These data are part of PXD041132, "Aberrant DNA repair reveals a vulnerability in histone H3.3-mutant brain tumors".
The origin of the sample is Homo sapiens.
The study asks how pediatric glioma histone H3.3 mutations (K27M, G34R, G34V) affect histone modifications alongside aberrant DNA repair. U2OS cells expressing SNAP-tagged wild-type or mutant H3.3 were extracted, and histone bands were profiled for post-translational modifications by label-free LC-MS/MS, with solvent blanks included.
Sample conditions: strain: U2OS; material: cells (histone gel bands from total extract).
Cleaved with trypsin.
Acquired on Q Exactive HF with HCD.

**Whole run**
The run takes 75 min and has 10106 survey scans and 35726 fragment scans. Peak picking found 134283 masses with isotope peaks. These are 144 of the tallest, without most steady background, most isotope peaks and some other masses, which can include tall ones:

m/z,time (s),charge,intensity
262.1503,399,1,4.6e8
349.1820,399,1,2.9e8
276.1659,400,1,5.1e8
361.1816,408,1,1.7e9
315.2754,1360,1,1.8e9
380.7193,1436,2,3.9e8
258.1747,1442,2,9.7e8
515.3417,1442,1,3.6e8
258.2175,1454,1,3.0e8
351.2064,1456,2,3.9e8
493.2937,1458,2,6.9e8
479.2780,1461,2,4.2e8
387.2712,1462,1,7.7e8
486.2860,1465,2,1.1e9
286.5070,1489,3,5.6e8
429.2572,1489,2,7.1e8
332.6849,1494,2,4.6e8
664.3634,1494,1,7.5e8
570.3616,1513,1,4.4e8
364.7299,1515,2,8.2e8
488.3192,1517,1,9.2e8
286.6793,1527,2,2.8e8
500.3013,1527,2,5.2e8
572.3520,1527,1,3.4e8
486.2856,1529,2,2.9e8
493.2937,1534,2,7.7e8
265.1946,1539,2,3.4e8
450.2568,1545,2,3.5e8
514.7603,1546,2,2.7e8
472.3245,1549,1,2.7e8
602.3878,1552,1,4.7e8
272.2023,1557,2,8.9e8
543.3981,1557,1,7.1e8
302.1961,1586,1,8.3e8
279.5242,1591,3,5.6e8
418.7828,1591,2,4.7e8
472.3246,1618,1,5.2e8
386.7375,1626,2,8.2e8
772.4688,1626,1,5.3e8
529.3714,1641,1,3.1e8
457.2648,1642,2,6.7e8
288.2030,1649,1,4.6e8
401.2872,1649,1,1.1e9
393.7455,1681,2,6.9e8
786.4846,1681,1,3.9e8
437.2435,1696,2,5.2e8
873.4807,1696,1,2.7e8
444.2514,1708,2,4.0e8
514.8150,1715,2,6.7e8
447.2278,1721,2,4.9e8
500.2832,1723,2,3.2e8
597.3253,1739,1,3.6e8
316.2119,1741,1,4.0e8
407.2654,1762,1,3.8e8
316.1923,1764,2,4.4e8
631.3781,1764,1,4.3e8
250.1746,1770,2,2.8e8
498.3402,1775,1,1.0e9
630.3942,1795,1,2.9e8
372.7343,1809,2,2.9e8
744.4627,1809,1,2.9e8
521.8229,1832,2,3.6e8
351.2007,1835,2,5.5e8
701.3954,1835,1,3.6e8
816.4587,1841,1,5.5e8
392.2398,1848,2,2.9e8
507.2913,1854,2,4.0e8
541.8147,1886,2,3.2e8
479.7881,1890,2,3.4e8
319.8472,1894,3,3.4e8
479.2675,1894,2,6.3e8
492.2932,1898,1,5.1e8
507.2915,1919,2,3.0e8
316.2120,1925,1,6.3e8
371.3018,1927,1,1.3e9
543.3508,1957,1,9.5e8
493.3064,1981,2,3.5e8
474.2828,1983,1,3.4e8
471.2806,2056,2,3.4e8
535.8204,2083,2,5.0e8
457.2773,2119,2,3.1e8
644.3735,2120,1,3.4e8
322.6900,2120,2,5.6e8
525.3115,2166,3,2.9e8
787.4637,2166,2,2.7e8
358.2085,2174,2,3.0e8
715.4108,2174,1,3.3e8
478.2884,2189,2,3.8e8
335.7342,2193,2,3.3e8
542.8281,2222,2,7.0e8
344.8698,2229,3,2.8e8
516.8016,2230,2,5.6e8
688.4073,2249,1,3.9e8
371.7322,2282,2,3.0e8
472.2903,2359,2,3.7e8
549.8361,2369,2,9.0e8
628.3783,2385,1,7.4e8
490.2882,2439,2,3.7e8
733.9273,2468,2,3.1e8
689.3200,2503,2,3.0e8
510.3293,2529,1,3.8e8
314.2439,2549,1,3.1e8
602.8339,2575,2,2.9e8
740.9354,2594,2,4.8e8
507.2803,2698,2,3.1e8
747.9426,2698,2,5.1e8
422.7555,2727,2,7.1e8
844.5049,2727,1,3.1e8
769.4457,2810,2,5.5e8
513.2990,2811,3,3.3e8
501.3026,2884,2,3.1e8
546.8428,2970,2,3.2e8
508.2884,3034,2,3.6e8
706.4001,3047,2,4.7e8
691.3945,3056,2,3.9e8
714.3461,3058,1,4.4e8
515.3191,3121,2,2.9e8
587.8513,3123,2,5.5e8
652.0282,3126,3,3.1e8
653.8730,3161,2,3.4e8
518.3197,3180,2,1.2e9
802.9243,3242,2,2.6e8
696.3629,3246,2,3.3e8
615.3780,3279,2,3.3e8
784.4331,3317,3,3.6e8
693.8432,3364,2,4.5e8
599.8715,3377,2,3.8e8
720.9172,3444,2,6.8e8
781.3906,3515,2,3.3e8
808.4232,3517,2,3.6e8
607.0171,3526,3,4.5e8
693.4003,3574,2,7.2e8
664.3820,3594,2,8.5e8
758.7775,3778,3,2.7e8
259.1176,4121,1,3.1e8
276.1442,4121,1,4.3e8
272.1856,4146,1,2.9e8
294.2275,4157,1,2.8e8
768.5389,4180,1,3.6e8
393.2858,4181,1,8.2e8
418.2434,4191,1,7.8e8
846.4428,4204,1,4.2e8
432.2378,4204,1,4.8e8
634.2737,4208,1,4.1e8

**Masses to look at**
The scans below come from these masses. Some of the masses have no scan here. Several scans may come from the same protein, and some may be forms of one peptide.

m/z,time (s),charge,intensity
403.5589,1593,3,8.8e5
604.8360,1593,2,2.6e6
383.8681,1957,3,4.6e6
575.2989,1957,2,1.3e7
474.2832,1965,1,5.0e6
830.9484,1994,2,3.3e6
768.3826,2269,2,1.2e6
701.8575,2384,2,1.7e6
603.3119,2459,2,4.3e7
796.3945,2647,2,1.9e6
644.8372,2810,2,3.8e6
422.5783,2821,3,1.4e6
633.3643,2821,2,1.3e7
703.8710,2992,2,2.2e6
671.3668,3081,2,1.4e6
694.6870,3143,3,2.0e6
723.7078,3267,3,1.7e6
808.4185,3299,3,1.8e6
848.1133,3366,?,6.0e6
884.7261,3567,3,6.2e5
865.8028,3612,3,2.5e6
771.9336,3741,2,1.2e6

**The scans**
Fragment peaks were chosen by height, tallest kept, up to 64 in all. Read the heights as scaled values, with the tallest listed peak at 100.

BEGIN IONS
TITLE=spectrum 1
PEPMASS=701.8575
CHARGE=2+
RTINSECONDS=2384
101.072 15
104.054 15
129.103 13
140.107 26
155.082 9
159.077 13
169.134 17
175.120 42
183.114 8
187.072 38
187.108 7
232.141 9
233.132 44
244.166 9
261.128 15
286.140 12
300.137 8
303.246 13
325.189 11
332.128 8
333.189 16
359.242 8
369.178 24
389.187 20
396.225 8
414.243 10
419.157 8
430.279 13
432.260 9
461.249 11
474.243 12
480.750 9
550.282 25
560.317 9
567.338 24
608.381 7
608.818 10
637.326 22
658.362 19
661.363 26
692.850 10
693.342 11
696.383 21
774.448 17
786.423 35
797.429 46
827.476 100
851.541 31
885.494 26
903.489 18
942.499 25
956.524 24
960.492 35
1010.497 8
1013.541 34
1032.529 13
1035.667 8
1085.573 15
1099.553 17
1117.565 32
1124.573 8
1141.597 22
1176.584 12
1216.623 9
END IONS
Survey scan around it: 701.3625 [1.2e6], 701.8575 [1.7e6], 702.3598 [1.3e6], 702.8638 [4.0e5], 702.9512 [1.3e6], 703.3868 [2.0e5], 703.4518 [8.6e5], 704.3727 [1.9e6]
Candidate: VSMEAVQK(prop)NQGR (90%)
Source protein: Quinone oxidoreductase-like protein 1 (CRYZL1, O95825)
Matched peaks: y1 = 175.120; y2 = 232.141; y4 = 474.243; y5 = 658.362; y6 = 786.423; y7 = 885.494; y8 = 956.524; y9 = 1085.573; y10 = 1216.623; y10 2+ = 608.818; b2 = 187.108; b3-H2O = 300.137; parent-H2O 2+ = 692.850; parent-NH3 2+ = 693.342; int. MEA = 332.128; immonium Q = 101.072; immonium M = 104.054

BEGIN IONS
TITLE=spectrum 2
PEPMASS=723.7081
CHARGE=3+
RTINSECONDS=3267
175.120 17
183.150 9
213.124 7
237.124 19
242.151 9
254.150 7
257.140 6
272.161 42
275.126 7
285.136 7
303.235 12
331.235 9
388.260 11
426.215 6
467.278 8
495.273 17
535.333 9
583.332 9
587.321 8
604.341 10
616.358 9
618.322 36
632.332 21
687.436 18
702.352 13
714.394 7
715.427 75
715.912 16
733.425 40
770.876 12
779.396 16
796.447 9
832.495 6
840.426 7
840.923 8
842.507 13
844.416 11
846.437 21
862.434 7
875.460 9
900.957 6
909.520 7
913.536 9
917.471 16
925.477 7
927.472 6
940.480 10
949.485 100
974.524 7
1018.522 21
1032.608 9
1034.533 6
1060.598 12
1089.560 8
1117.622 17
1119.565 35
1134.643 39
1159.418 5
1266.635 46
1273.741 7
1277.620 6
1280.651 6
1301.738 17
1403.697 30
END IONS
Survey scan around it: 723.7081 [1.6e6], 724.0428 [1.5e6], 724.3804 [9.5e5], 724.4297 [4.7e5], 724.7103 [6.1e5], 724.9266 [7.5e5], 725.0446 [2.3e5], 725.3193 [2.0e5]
Candidate: SK(prop)PLFHHFTTAIDTENVR (90%)
Source protein: Guanine nucleotide-binding protein subunit alpha-12 (GNA12, Q03113)
Matched peaks: y1 = 175.120; y5 = 618.322; y7 = 846.437; y8 = 917.471; y9 = 1018.522; y10 = 1119.565; y11 = 1266.635; y12 = 1403.697; y12 2+ = 702.352; y13 2+ = 770.876; y14 2+ = 844.416; y15 2+ = 900.957; y16 2+ = 949.485; b2 = 272.161; y16-H2O 2+ = 940.480; b2-H2O = 254.150; int. FH-CO = 257.140; int. HH = 275.126; int. FH = 285.136; int. PLFH = 495.273; int. PLFHH = 632.332; int. PLFHHF = 779.396

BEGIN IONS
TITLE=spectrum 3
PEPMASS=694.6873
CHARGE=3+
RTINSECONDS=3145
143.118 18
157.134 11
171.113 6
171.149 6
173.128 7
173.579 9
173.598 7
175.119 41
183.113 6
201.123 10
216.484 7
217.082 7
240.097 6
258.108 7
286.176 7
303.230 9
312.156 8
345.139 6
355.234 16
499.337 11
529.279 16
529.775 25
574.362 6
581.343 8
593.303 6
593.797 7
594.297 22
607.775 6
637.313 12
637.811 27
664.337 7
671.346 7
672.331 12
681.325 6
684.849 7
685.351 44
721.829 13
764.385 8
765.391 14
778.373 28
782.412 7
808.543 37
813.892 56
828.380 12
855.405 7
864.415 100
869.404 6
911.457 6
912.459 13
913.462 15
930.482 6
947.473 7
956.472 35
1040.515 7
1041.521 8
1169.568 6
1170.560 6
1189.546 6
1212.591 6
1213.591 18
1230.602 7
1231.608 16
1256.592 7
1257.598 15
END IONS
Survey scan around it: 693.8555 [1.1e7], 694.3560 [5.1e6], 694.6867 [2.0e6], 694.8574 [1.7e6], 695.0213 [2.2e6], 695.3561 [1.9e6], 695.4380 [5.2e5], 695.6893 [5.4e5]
Candidate: GLK(prop)TALVERDDFSSGTSSR (90%)
Source protein: Glycerol-3-phosphate dehydrogenase, mitochondrial (GPD2, P43304)
Matched peaks: y1 = 175.119; y8 = 828.380; y11 2+ = 607.775; y13 2+ = 721.829; y14 2+ = 778.373; y15 2+ = 813.892; y16 2+ = 864.415; y17 2+ = 956.472; b2 = 171.113; b3 = 355.234; y16-H2O 2+ = 855.405; y17-H2O 2+ = 947.473; a2 = 143.118; int. TAL = 286.176

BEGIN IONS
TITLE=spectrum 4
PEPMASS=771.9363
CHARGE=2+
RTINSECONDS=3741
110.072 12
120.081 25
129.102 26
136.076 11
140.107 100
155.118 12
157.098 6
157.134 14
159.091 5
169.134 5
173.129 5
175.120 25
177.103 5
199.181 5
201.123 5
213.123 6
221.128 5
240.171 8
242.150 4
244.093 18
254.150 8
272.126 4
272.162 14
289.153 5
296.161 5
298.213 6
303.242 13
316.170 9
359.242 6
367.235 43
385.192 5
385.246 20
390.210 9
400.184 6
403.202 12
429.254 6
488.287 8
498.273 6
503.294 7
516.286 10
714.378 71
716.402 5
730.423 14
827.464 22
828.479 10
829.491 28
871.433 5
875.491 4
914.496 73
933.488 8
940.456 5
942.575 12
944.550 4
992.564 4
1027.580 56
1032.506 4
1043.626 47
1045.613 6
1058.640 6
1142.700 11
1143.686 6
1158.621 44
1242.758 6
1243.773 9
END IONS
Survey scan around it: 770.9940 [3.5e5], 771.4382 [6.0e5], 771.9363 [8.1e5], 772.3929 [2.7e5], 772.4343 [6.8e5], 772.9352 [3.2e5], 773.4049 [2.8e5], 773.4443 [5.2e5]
Candidate: LSK(prop)MLSLPEELAR (90%)
Source protein: [Pyruvate dehydrogenase [acetyl-transferring]]-phosphatase 1, mitochondrial (PDP1, Q9P0J1)
Matched peaks: y1 = 175.120; y3 = 359.242; y4 = 488.287; y6 = 714.378; y7 = 827.464; y8 = 914.496; y9 = 1027.580; y10 = 1158.621; b2 = 201.123; b3 = 385.246; b4 = 516.286; b6 = 716.402; b7 = 829.491; b3-H2O = 367.235; b4-H2O = 498.273; a2 = 173.129; int. SK(prop)-H2O = 254.150; int. SK(prop) = 272.162; int. K(prop)M = 316.170; int. SK(prop)M-H2O = 385.192; int. SK(prop)M = 403.202; int. K(prop)ML = 429.254

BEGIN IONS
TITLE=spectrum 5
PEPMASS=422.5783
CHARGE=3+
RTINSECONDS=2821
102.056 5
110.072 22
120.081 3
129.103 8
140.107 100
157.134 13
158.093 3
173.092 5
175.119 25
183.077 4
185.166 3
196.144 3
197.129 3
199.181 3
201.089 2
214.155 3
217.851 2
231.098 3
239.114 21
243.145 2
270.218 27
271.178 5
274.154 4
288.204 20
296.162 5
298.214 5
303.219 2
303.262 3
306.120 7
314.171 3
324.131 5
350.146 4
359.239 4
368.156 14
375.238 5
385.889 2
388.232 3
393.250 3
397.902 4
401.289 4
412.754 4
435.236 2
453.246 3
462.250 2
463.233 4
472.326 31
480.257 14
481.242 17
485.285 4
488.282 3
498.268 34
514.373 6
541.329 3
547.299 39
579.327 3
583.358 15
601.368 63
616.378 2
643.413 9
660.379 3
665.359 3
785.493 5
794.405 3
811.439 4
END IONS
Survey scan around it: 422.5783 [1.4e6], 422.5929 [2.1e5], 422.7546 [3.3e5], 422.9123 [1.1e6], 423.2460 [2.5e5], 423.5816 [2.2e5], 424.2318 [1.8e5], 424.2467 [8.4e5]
Candidate: HTELK(prop)EK(prop)LR (90%)
Source protein: Alpha-2-macroglobulin receptor-associated protein (LRPAP1, P30533)
Matched peaks: y1 = 175.119; y2 = 288.204; y3 = 472.326; y4 = 601.368; y5 = 785.493; y5 2+ = 393.250; b2 = 239.114; b3 = 368.156; b4 = 481.242; b5 = 665.359; b6 = 794.405; y1-NH3 = 158.093; y2-NH3 = 271.178; y4-H2O = 583.358; b3-H2O = 350.146; b4-H2O = 463.233; a4 = 453.246; int. TE = 231.098; int. LK(prop)-CO = 270.218; int. K(prop)E-H2O = 296.162; int. LK(prop) = 298.214; int. K(prop)E = 314.171; immonium E = 102.056; immonium H = 110.072

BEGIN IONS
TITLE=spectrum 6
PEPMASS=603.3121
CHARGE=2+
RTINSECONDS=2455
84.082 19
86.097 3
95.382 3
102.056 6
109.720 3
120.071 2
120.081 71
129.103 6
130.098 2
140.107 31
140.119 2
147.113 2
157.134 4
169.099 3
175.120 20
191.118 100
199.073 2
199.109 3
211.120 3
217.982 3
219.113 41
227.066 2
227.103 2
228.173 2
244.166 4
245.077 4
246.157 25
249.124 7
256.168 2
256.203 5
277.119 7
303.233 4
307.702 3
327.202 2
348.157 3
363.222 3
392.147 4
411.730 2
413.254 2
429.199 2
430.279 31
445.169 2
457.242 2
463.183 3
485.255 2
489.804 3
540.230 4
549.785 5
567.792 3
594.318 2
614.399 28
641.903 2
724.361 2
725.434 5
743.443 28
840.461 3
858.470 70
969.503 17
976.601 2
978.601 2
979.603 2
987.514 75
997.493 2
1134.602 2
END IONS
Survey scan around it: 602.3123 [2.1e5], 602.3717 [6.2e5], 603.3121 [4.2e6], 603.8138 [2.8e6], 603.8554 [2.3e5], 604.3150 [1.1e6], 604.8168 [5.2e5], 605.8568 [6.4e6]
Candidate: AFEDEK(prop)K(prop)AR (90%)
Source protein: Proliferation-associated protein 2G4 (PA2G4, Q9UQ80)
Matched peaks: y1 = 175.120; y2 = 246.157; y3 = 430.279; y4 = 614.399; y4 2+ = 307.702; y5 = 743.443; y6 = 858.470; y7 = 987.514; y8 2+ = 567.792; b2 = 219.113; b3 = 348.157; b4 = 463.183; y3-NH3 = 413.254; y5-H2O = 725.434; y5-H2O 2+ = 363.222; y6-H2O = 840.461; y7-H2O = 969.503; y7-H2O 2+ = 485.255; b4-H2O = 445.169; a2 = 191.118; int. ED-H2O = 227.066; int. K(prop)A-CO = 228.173; int. ED = 245.077; int. FE-CO = 249.124; int. K(prop)A = 256.168; int. FE = 277.119; int. FED = 392.147; int. DEK(prop) = 429.199; immonium E = 102.056; immonium F = 120.081

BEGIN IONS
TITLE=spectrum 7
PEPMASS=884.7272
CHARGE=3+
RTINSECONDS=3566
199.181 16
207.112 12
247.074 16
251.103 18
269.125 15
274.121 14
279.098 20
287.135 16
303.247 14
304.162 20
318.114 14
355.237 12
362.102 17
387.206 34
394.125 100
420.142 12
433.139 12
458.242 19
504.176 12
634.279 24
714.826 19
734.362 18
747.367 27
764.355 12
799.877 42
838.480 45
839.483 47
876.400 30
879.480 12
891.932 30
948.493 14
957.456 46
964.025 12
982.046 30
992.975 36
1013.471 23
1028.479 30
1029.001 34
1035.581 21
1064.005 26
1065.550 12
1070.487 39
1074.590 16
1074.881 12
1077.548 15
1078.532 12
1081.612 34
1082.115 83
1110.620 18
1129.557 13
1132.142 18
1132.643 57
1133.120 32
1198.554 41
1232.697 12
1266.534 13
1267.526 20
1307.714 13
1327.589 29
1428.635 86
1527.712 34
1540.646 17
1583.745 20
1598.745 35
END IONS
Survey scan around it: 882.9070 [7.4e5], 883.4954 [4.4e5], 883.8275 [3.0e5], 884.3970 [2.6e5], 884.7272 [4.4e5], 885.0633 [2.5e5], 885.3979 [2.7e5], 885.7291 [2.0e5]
Candidate: YDDMAAAMK(prop)AVTEQGHELSNEER picked at isotope +1 (90%)
Source protein: 14-3-3 protein beta/alpha (YWHAB, P31946)
Matched peaks: y2 = 304.162; y5 = 634.279; y6 = 747.367; y7 = 876.400; y8 = 1013.471; y9 = 1070.487; y10 = 1198.554; y11 = 1327.589; y12 = 1428.635; y12 2+ = 714.826; y13 = 1527.712; y13 2+ = 764.355; y14 = 1598.745; y14 2+ = 799.877; y15 2+ = 891.932; y16 2+ = 957.456; y17 2+ = 992.975; y19 2+ = 1064.005; b2 = 279.098; b3 = 394.125; y2-NH3 = 287.135; a2 = 251.103; int. DM = 247.074; int. MAA = 274.121; int. DMA = 318.114; int. K(prop)AV = 355.237; int. DDM = 362.102; int. AMK(prop) = 387.206; int. DDMA = 433.139; int. AAMK(prop) = 458.242

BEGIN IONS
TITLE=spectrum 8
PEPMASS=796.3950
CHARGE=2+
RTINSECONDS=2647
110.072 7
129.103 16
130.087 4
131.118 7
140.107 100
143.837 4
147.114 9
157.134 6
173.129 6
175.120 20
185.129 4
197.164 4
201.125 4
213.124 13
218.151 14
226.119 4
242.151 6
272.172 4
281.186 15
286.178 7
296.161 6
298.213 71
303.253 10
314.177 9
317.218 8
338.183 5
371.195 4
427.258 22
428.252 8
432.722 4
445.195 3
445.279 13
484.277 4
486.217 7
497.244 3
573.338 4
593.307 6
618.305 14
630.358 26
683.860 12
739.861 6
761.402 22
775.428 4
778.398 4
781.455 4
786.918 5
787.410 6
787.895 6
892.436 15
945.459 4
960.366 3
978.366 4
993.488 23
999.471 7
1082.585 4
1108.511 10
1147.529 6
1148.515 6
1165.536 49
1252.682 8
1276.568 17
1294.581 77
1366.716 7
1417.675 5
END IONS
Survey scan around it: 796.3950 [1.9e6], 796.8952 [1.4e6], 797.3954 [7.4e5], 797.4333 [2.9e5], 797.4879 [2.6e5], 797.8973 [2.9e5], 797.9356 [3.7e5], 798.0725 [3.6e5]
Candidate: LK(prop)EGDTMMGQQVAK (90%)
Source protein: Prostaglandin reductase 1 (PTGR1, Q14914)
Matched peaks: y1 = 147.114; y2 = 218.151; y3 = 317.218; y4 = 445.279; y5 = 573.338; y6 = 630.358; y7 = 761.402; y8 = 892.436; y9 = 993.488; y9 2+ = 497.244; y10 = 1108.511; y11 = 1165.536; y12 = 1294.581; y13 2+ = 739.861; b2 = 298.213; b3 = 427.258; b4 = 484.277; b10 = 1147.529; y1-H2O = 129.103; y1-NH3 = 130.087; y2-NH3 = 201.125; y4-NH3 = 428.252; y11-NH3 = 1148.515; y12-H2O = 1276.568; b2-NH3 = 281.186; parent-NH3 2+ = 787.895; int. K(prop)EG = 371.195

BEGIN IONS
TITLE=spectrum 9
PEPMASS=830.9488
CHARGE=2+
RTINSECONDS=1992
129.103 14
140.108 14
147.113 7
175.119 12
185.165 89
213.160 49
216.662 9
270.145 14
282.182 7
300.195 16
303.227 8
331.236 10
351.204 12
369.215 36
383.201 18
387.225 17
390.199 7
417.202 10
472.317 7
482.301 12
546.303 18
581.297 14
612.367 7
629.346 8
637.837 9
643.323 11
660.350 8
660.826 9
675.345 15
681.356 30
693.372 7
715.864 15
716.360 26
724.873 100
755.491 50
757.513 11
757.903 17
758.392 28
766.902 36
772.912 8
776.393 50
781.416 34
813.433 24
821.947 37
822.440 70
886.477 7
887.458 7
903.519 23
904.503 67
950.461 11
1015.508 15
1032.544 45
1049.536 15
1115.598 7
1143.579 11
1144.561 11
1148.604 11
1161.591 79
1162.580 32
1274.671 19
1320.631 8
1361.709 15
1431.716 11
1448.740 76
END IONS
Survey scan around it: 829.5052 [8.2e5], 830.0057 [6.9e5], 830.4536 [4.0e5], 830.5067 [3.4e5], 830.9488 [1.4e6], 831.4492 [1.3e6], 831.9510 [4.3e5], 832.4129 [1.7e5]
Candidate: VISSIEQKTERNEK (99%)
Source protein: 14-3-3 protein beta/alpha (YWHAB, P31946)
Matched peaks: y1 = 147.113; y3 = 390.199; y4 = 546.303; y5 = 675.345; y6 = 776.393; y8 = 1032.544; y9 = 1161.591; y9 2+ = 581.297; y10 = 1274.671; y10 2+ = 637.837; y11 = 1361.709; y11 2+ = 681.356; y12 = 1448.740; y12 2+ = 724.873; y13 2+ = 781.416; b2 = 213.160; b3 = 300.195; b4 = 387.225; b6 = 629.346; b10 = 1115.598; b12 2+ = 693.372; b13 2+ = 757.903; y1-H2O = 129.103; y7-H2O = 886.477; y7-NH3 = 887.458; y8-NH3 = 1015.508; y9-H2O = 1143.579; y9-NH3 = 1144.561; y12-NH3 = 1431.716; y12-H2O 2+ = 715.864; y12-NH3 2+ = 716.360; b3-H2O = 282.182; b4-H2O = 369.215; b5-H2O = 482.301; a2 = 185.165; parent-H2O 2+ = 821.947; parent-NH3 2+ = 822.440; int. SSIE = 417.202

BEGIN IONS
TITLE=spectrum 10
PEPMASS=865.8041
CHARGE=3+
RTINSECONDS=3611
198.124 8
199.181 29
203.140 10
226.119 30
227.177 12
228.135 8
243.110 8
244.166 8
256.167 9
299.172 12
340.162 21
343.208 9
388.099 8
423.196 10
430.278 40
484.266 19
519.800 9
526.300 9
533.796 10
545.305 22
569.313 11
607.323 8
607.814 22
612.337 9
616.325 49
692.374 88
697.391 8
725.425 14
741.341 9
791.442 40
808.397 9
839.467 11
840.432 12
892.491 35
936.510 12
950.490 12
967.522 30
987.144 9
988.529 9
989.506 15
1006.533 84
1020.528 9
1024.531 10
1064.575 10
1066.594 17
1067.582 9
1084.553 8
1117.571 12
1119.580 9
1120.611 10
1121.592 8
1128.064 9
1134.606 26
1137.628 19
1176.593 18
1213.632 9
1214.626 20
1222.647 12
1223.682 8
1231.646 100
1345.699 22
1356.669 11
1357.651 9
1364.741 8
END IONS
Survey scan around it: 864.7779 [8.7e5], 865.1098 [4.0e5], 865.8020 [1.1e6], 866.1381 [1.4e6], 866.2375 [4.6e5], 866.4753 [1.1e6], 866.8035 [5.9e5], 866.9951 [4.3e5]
Candidate: LIGDAAK(prop)NQVALNPQNTVFDAK(prop)R (85%)
Source protein: Heat shock 70 kDa protein 1A (HSPA1A, P0DMV8)
Matched peaks: y3 = 430.278; y4 = 545.305; y5 = 692.374; y6 = 791.442; y7 = 892.491; y8 = 1006.533; y9 = 1134.606; y10 = 1231.646; y10 2+ = 616.325; y11 = 1345.699; b2 = 227.177; b7 = 725.425; b8 = 839.467; b9 = 967.522; b9 2+ = 484.266; b10 = 1066.594; b10 2+ = 533.796; b11 = 1137.628; b11 2+ = 569.313; b13 = 1364.741; y8-H2O = 988.529; y8-NH3 = 989.506; y9-NH3 = 1117.571; y10-H2O = 1213.632; y10-NH3 = 1214.626; y10-H2O 2+ = 607.323; y10-NH3 2+ = 607.814; y21-NH3 2+ = 1176.593; b9-NH3 = 950.490; b11-NH3 = 1120.611; a2 = 199.181; int. PQ-CO = 198.124; int. PQ = 226.119; int. QV = 228.135; int. NQ = 243.110; int. AK(prop) = 256.167; int. K(prop)N = 299.172; int. NPQ = 340.162; int. K(prop)NQV = 526.300

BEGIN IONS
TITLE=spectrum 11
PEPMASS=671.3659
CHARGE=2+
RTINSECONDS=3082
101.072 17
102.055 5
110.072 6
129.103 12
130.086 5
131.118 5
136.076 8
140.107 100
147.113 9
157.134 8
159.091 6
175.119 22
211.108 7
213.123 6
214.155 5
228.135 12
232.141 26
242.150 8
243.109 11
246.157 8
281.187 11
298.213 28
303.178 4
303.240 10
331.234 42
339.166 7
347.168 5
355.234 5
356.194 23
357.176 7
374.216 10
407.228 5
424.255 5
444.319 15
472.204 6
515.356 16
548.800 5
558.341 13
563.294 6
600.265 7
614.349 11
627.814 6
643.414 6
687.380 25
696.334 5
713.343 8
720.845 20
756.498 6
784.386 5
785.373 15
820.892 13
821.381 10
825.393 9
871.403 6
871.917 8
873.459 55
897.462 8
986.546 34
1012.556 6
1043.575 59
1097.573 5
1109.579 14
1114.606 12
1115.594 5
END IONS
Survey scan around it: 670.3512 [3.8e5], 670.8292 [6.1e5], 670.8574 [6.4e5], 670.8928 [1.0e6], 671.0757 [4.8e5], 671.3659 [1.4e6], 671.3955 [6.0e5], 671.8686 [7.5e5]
Candidate: LNQLWEK(prop)AQR (90%)
Source protein: Alpha-2-macroglobulin receptor-associated protein (LRPAP1, P30533)
Matched peaks: y1 = 175.119; y2 = 303.178; y3 = 374.216; y4 = 558.341; y5 = 687.380; y6 = 873.459; y7 = 986.546; y8 = 1114.606; b2 = 228.135; b3 = 356.194; y8-NH3 = 1097.573; y8-H2O 2+ = 548.800; b2-NH3 = 211.108; b3-NH3 = 339.166; immonium Q = 101.072; immonium E = 102.055; immonium W = 159.091

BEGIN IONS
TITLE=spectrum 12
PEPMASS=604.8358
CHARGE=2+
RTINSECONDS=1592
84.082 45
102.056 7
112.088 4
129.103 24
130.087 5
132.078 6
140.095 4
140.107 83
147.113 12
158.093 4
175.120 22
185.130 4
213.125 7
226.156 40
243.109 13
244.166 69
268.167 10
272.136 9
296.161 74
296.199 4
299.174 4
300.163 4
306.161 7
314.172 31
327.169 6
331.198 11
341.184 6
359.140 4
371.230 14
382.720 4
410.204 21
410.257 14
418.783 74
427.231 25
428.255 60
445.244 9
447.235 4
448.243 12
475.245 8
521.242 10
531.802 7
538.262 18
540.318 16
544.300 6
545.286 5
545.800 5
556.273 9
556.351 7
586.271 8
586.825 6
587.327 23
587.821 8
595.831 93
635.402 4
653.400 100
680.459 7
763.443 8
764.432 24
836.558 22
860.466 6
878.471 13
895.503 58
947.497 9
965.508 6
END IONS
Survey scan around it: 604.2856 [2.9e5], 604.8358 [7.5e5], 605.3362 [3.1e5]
Candidate: EK(prop)NQPKPSPK (90%)
Source protein: Alpha-2-macroglobulin receptor-associated protein (LRPAP1, P30533)
Matched peaks: y1 = 147.113; y2 = 244.166; y3 = 331.198; y4 = 428.255; y5 = 556.351; y6 = 653.400; y8 = 895.503; y9 2+ = 540.318; b2 = 314.172; b4 = 556.273; b5 2+ = 327.169; b7 = 878.471; b8 = 965.508; y1-H2O = 129.103; y1-NH3 = 130.087; y2-H2O = 226.156; y7-H2O = 763.443; y7-NH3 = 764.432; y7-NH3 2+ = 382.720; y9-NH3 2+ = 531.802; b2-H2O = 296.161; b3-H2O = 410.204; b4-H2O = 538.262; b7-H2O = 860.466; b8-H2O = 947.497; a1 = 102.056; parent-H2O 2+ = 595.831; int. NQ = 243.109; int. K(prop)N = 299.174; int. K(prop)NQ = 427.231; immonium K-NH3 = 84.082

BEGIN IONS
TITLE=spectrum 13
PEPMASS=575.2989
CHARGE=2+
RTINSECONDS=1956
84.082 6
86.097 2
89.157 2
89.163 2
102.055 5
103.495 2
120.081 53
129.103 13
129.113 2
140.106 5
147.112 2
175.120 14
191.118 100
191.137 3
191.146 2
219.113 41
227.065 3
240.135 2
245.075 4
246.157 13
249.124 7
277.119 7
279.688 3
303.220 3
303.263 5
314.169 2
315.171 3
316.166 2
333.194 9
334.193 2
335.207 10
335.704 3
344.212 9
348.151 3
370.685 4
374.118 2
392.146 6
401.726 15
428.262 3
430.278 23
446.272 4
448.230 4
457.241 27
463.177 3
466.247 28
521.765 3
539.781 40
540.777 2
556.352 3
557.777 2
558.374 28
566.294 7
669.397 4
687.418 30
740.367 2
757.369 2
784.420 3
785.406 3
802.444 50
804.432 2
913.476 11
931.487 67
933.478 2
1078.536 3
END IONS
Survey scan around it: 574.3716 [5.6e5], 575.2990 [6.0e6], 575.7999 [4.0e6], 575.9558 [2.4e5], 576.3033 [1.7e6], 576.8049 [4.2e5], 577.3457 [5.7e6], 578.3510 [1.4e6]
Compared with scan 6, this peptide measures about 56.03 Da lighter. The peaks in common include scan 6's b2, y1, y2 and y3. Moved by the same mass, divided by the ion's charge: scan 6's y4 to 558.374, y4 2+ to 279.688, y5 to 687.418, y6 to 802.444, y7 to 931.487.
Candidate: AFEDEKK(prop)AR (90%)
Source protein: Proliferation-associated protein 2G4 (PA2G4, Q9UQ80)
Matched peaks: y1 = 175.120; y2 = 246.157; y3 = 430.278; y4 = 558.374; y4 2+ = 279.688; y5 = 687.418; y5 2+ = 344.212; y6 = 802.444; y6 2+ = 401.726; y7 = 931.487; y7 2+ = 466.247; y8 2+ = 539.781; b2 = 219.113; y5-H2O 2+ = 335.207; y7-H2O = 913.476; y7-H2O 2+ = 457.241; a2 = 191.118; parent-H2O 2+ = 566.294; int. ED-H2O = 227.065; int. ED = 245.075; int. FE-CO = 249.124; int. FE = 277.119; int. EDE = 374.118; int. FED = 392.146; immonium K-NH3 = 84.082; immonium E = 102.055; immonium F = 120.081; immonium R = 129.113

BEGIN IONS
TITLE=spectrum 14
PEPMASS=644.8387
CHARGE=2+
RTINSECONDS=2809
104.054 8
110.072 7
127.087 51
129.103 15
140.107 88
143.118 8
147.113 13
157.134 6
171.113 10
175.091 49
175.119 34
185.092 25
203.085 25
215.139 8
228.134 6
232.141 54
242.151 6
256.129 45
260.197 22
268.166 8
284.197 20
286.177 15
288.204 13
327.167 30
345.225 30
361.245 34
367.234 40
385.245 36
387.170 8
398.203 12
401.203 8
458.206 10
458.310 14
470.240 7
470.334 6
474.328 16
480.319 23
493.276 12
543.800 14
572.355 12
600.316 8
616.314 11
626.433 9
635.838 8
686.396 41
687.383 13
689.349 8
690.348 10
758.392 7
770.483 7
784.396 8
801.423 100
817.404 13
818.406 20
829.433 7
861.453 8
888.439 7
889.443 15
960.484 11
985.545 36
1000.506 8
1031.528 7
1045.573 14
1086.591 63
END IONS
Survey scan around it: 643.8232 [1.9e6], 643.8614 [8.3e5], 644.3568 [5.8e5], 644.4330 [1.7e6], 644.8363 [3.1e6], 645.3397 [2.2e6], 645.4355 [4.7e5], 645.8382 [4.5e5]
Candidate: AMTK(prop)DNNLLGR (90%)
Source protein: Heat shock 70 kDa protein 1A (HSPA1A, P0DMV8) (or a close relative)
Matched peaks: y1 = 175.119; y2 = 232.141; y3 = 345.225; y4 = 458.310; y5 = 572.355; y6 = 686.396; y7 = 801.423; y8 = 985.545; y8 2+ = 493.276; y9 = 1086.591; y9 2+ = 543.800; b2 = 203.085; y7-NH3 = 784.396; y10-H2O 2+ = 600.316; b4-H2O = 470.240; a2 = 175.091; parent-H2O 2+ = 635.838; int. LG-CO = 143.118; int. LG = 171.113; int. NL = 228.134; int. TK(prop)-H2O = 268.166; int. LLG = 284.197; int. TK(prop) = 286.177; int. TK(prop)D = 401.203; immonium M = 104.054

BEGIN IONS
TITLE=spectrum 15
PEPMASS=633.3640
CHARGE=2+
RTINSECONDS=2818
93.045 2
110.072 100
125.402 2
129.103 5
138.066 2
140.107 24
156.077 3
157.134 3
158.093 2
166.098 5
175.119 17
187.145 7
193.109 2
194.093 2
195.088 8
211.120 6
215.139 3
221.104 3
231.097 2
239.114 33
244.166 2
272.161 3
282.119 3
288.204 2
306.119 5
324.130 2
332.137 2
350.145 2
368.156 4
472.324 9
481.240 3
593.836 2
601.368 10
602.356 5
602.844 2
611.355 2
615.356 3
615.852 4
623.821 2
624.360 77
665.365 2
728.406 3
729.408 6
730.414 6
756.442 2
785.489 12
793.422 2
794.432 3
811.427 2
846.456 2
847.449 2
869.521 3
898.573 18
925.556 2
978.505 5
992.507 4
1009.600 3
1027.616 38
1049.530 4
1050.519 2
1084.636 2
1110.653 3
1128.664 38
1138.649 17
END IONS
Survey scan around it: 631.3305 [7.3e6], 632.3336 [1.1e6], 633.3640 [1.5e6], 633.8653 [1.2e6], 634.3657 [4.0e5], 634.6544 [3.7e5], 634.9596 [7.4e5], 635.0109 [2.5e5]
The same neutral mass as scan 5, at another charge and at about the same time. Recurring here: scan 5's b3, b4, b5, y1, y2, y3, y4 and y5.
Candidate: HTELK(prop)EK(prop)LR (90%)
Source protein: Alpha-2-macroglobulin receptor-associated protein (LRPAP1, P30533)
Matched peaks: y1 = 175.119; y2 = 288.204; y3 = 472.324; y4 = 601.368; y5 = 785.489; y6 = 898.573; y7 = 1027.616; y8 = 1128.664; b2 = 239.114; b3 = 368.156; b4 = 481.240; b5 = 665.365; y1-NH3 = 158.093; y7-H2O = 1009.600; y8-H2O = 1110.653; b2-H2O = 221.104; b3-H2O = 350.145; a2 = 211.120; parent-H2O 2+ = 624.360; int. TE = 231.097; immonium H = 110.072

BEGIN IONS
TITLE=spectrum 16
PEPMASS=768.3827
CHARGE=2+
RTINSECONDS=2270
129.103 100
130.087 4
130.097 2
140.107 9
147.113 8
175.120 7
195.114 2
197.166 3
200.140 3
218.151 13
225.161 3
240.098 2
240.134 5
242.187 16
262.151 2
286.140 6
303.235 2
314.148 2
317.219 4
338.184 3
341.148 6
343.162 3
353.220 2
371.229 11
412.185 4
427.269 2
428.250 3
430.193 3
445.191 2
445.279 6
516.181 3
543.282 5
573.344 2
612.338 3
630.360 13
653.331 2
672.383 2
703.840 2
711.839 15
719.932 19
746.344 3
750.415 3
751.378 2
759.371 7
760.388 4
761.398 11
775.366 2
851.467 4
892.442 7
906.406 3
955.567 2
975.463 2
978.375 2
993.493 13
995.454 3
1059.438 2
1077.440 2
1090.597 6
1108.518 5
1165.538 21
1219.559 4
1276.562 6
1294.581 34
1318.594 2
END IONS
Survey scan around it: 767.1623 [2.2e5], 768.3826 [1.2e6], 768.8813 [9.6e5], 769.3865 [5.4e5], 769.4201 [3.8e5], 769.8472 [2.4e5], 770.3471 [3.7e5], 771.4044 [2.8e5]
Compared with scan 8, this peptide measures about 56.02 Da lighter. The peaks in common include that scan's y5, y6, y7, y8, y9, y10, y11 and y12. Moved by the same mass, divided by the ion's charge: that scan's b2 to 242.187, b3 to 371.229, b4 to 428.250, y13 2+ to 711.839.
Candidate: LKEGDTMMGQQVAK (99%)
Source protein: Prostaglandin reductase 1 (PTGR1, Q14914)
Matched peaks: y1 = 147.113; y2 = 218.151; y3 = 317.219; y4 = 445.279; y5 = 573.344; y6 = 630.360; y7 = 761.398; y8 = 892.442; y9 = 993.493; y10 = 1108.518; y11 = 1165.538; y12 = 1294.581; y13 2+ = 711.839; b2 = 242.187; b3 = 371.229; b4 = 428.250; b5 = 543.282; b7 = 775.366; b8 = 906.406; b11 = 1219.559; b12 = 1318.594; y1-H2O = 129.103; y1-NH3 = 130.087; y2-H2O = 200.140; y4-H2O = 427.269; y9-H2O = 975.463; y12-H2O = 1276.562; b2-NH3 = 225.161; b3-H2O = 353.220; b8-NH3 2+ = 445.191; parent-H2O 2+ = 759.371; int. GQQ = 314.148; int. KEGD = 430.193

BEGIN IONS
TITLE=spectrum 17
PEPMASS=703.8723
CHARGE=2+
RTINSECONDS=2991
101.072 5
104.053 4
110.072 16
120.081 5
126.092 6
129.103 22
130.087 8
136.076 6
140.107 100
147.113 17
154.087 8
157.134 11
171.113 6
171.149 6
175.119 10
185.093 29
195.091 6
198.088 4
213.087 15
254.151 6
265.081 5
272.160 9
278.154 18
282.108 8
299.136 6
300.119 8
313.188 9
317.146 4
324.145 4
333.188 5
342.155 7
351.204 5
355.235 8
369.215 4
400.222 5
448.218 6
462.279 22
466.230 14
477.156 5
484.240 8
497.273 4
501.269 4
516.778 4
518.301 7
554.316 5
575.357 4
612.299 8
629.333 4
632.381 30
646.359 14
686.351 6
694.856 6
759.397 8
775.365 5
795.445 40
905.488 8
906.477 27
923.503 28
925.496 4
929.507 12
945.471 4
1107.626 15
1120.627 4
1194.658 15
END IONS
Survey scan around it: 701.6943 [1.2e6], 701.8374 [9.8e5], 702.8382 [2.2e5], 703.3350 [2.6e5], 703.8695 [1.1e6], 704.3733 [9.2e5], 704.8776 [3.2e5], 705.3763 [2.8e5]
Candidate: DPSK(prop)QYGLK(prop)MK (90%)
Source protein: Proliferation-associated protein 2G4 (PA2G4, Q9UQ80)
Matched peaks: y1 = 147.113; y2 = 278.154; y3 = 462.279; y4 = 575.357; y5 = 632.381; y6 = 795.445; y7 = 923.503; y8 = 1107.626; y8 2+ = 554.316; y9 = 1194.658; y10 2+ = 646.359; b2 = 213.087; b3 = 300.119; b4 = 484.240; b5 = 612.299; b6 = 775.365; b8 = 945.471; y1-H2O = 129.103; y1-NH3 = 130.087; y7-NH3 = 906.477; b3-H2O = 282.108; b4-H2O = 466.230; a2 = 185.093; int. GL = 171.113; int. SK(prop)-H2O = 254.151; int. SK(prop) = 272.160; int. K(prop)Q = 313.188; int. PSK(prop)-H2O = 351.204; int. GLK(prop) = 355.235; int. PSK(prop) = 369.215; int. SK(prop)Q = 400.222; int. PSK(prop)Q = 497.273; int. YGLK(prop) = 518.301; immonium Q = 101.072; immonium M = 104.053; immonium Y = 136.076

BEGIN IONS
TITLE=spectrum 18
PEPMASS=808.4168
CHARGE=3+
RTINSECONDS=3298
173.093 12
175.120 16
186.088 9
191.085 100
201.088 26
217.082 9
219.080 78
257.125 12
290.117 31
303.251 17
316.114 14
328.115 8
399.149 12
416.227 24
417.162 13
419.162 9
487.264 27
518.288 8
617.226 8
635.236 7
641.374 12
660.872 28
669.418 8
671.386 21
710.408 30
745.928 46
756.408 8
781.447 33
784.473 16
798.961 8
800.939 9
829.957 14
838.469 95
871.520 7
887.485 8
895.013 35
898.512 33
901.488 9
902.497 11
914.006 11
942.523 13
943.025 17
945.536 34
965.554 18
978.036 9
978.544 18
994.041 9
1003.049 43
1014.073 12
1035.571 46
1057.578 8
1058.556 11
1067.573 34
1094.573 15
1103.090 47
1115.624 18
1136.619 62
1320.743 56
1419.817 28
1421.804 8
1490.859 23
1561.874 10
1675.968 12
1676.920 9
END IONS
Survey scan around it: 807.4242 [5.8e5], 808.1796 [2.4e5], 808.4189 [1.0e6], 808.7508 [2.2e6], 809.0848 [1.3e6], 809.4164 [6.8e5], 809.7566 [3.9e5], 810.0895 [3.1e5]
Candidate: SMAEDTINAAVK(prop)THNLK(prop)AGPSR (90%)
Source protein: Glycerol-3-phosphate dehydrogenase, mitochondrial (GPD2, P43304)
Matched peaks: y1 = 175.120; y4 = 416.227; y5 = 487.264; y6 = 671.386; y7 = 784.473; y8 = 898.512; y9 = 1035.571; y9 2+ = 518.288; y10 = 1136.619; y11 = 1320.743; y11 2+ = 660.872; y12 = 1419.817; y12 2+ = 710.408; y13 = 1490.859; y13 2+ = 745.928; y14 = 1561.874; y14 2+ = 781.447; y15 2+ = 838.469; y16 2+ = 895.013; y17 2+ = 945.536; y18 2+ = 1003.049; y19 2+ = 1067.573; y20 2+ = 1103.090; b2 = 219.080; b3 = 290.117; b4 = 419.162; b6 = 635.236; y15-NH3 2+ = 829.957; y18-H2O 2+ = 994.041; y19-H2O 2+ = 1058.556; y20-NH3 2+ = 1094.573; b6-H2O = 617.226; a2 = 191.085; int. AE-CO = 173.093; int. NA = 186.088; int. AE = 201.088; int. DT = 217.082; int. NAA = 257.125; int. AED = 316.114; int. AEDT = 417.162

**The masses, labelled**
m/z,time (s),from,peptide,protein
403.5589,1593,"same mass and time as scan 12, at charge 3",EK(prop)NQPKPSPK,LRPAP1
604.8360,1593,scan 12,EK(prop)NQPKPSPK,LRPAP1
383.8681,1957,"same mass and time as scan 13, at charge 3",AFEDEKK(prop)AR,PA2G4
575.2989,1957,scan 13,AFEDEKK(prop)AR,PA2G4
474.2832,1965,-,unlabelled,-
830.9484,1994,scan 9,VISSIEQKTERNEK,YWHAB
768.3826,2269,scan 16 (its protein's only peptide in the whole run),LKEGDTMMGQQVAK,PTGR1 (rests on one peptide)
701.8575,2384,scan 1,VSMEAVQK(prop)NQGR,CRYZL1
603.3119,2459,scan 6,AFEDEK(prop)K(prop)AR,PA2G4
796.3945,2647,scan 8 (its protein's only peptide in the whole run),LK(prop)EGDTMMGQQVAK,PTGR1 (rests on one peptide)
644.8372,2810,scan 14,AMTK(prop)DNNLLGR,HSPA1A (or a close relative)
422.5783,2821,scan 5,HTELK(prop)EK(prop)LR,LRPAP1
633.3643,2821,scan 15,HTELK(prop)EK(prop)LR,LRPAP1
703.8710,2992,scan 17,DPSK(prop)QYGLK(prop)MK,PA2G4
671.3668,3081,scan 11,LNQLWEK(prop)AQR,LRPAP1
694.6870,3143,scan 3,GLK(prop)TALVERDDFSSGTSSR,GPD2
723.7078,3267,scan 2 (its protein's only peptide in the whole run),SK(prop)PLFHHFTTAIDTENVR,GNA12 (rests on one peptide)
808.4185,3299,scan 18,SMAEDTINAAVK(prop)THNLK(prop)AGPSR,GPD2
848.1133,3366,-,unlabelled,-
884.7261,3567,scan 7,YDDMAAAMK(prop)AVTEQGHELSNEER picked at isotope +1,YWHAB
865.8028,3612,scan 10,LIGDAAK(prop)NQVALNPQNTVFDAK(prop)R,HSPA1A
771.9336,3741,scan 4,LSK(prop)MLSLPEELAR,PDP1

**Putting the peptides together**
- Scans 3 and 18: 2 peptides of Glycerol-3-phosphate dehydrogenase, mitochondrial (GPD2, P43304). These scans cover residues 92-110 and 442-463 of its 727 residues.
- Scans 5, 11, 12 and 15: 3 peptides of Alpha-2-macroglobulin receptor-associated protein (LRPAP1, P30533). These scans cover residues 38-47, 59-68 and 221-229 of its 357 residues.
- Scans 6, 13 and 17: 2 peptides of Proliferation-associated protein 2G4 (PA2G4, Q9UQ80). These scans cover residues 250-260 and 282-290 of its 394 residues.
- Scans 7 and 9: 2 peptides of 14-3-3 protein beta/alpha (YWHAB, P31946). These scans cover residues 21-43 and 63-76 of its 246 residues.
- Scans 10 and 14: 2 peptides of Heat shock 70 kDa protein 1A (HSPA1A, P0DMV8). These scans cover residues 50-72 and 448-458 of its 641 residues. 1 of the peptides could also come from a close relative.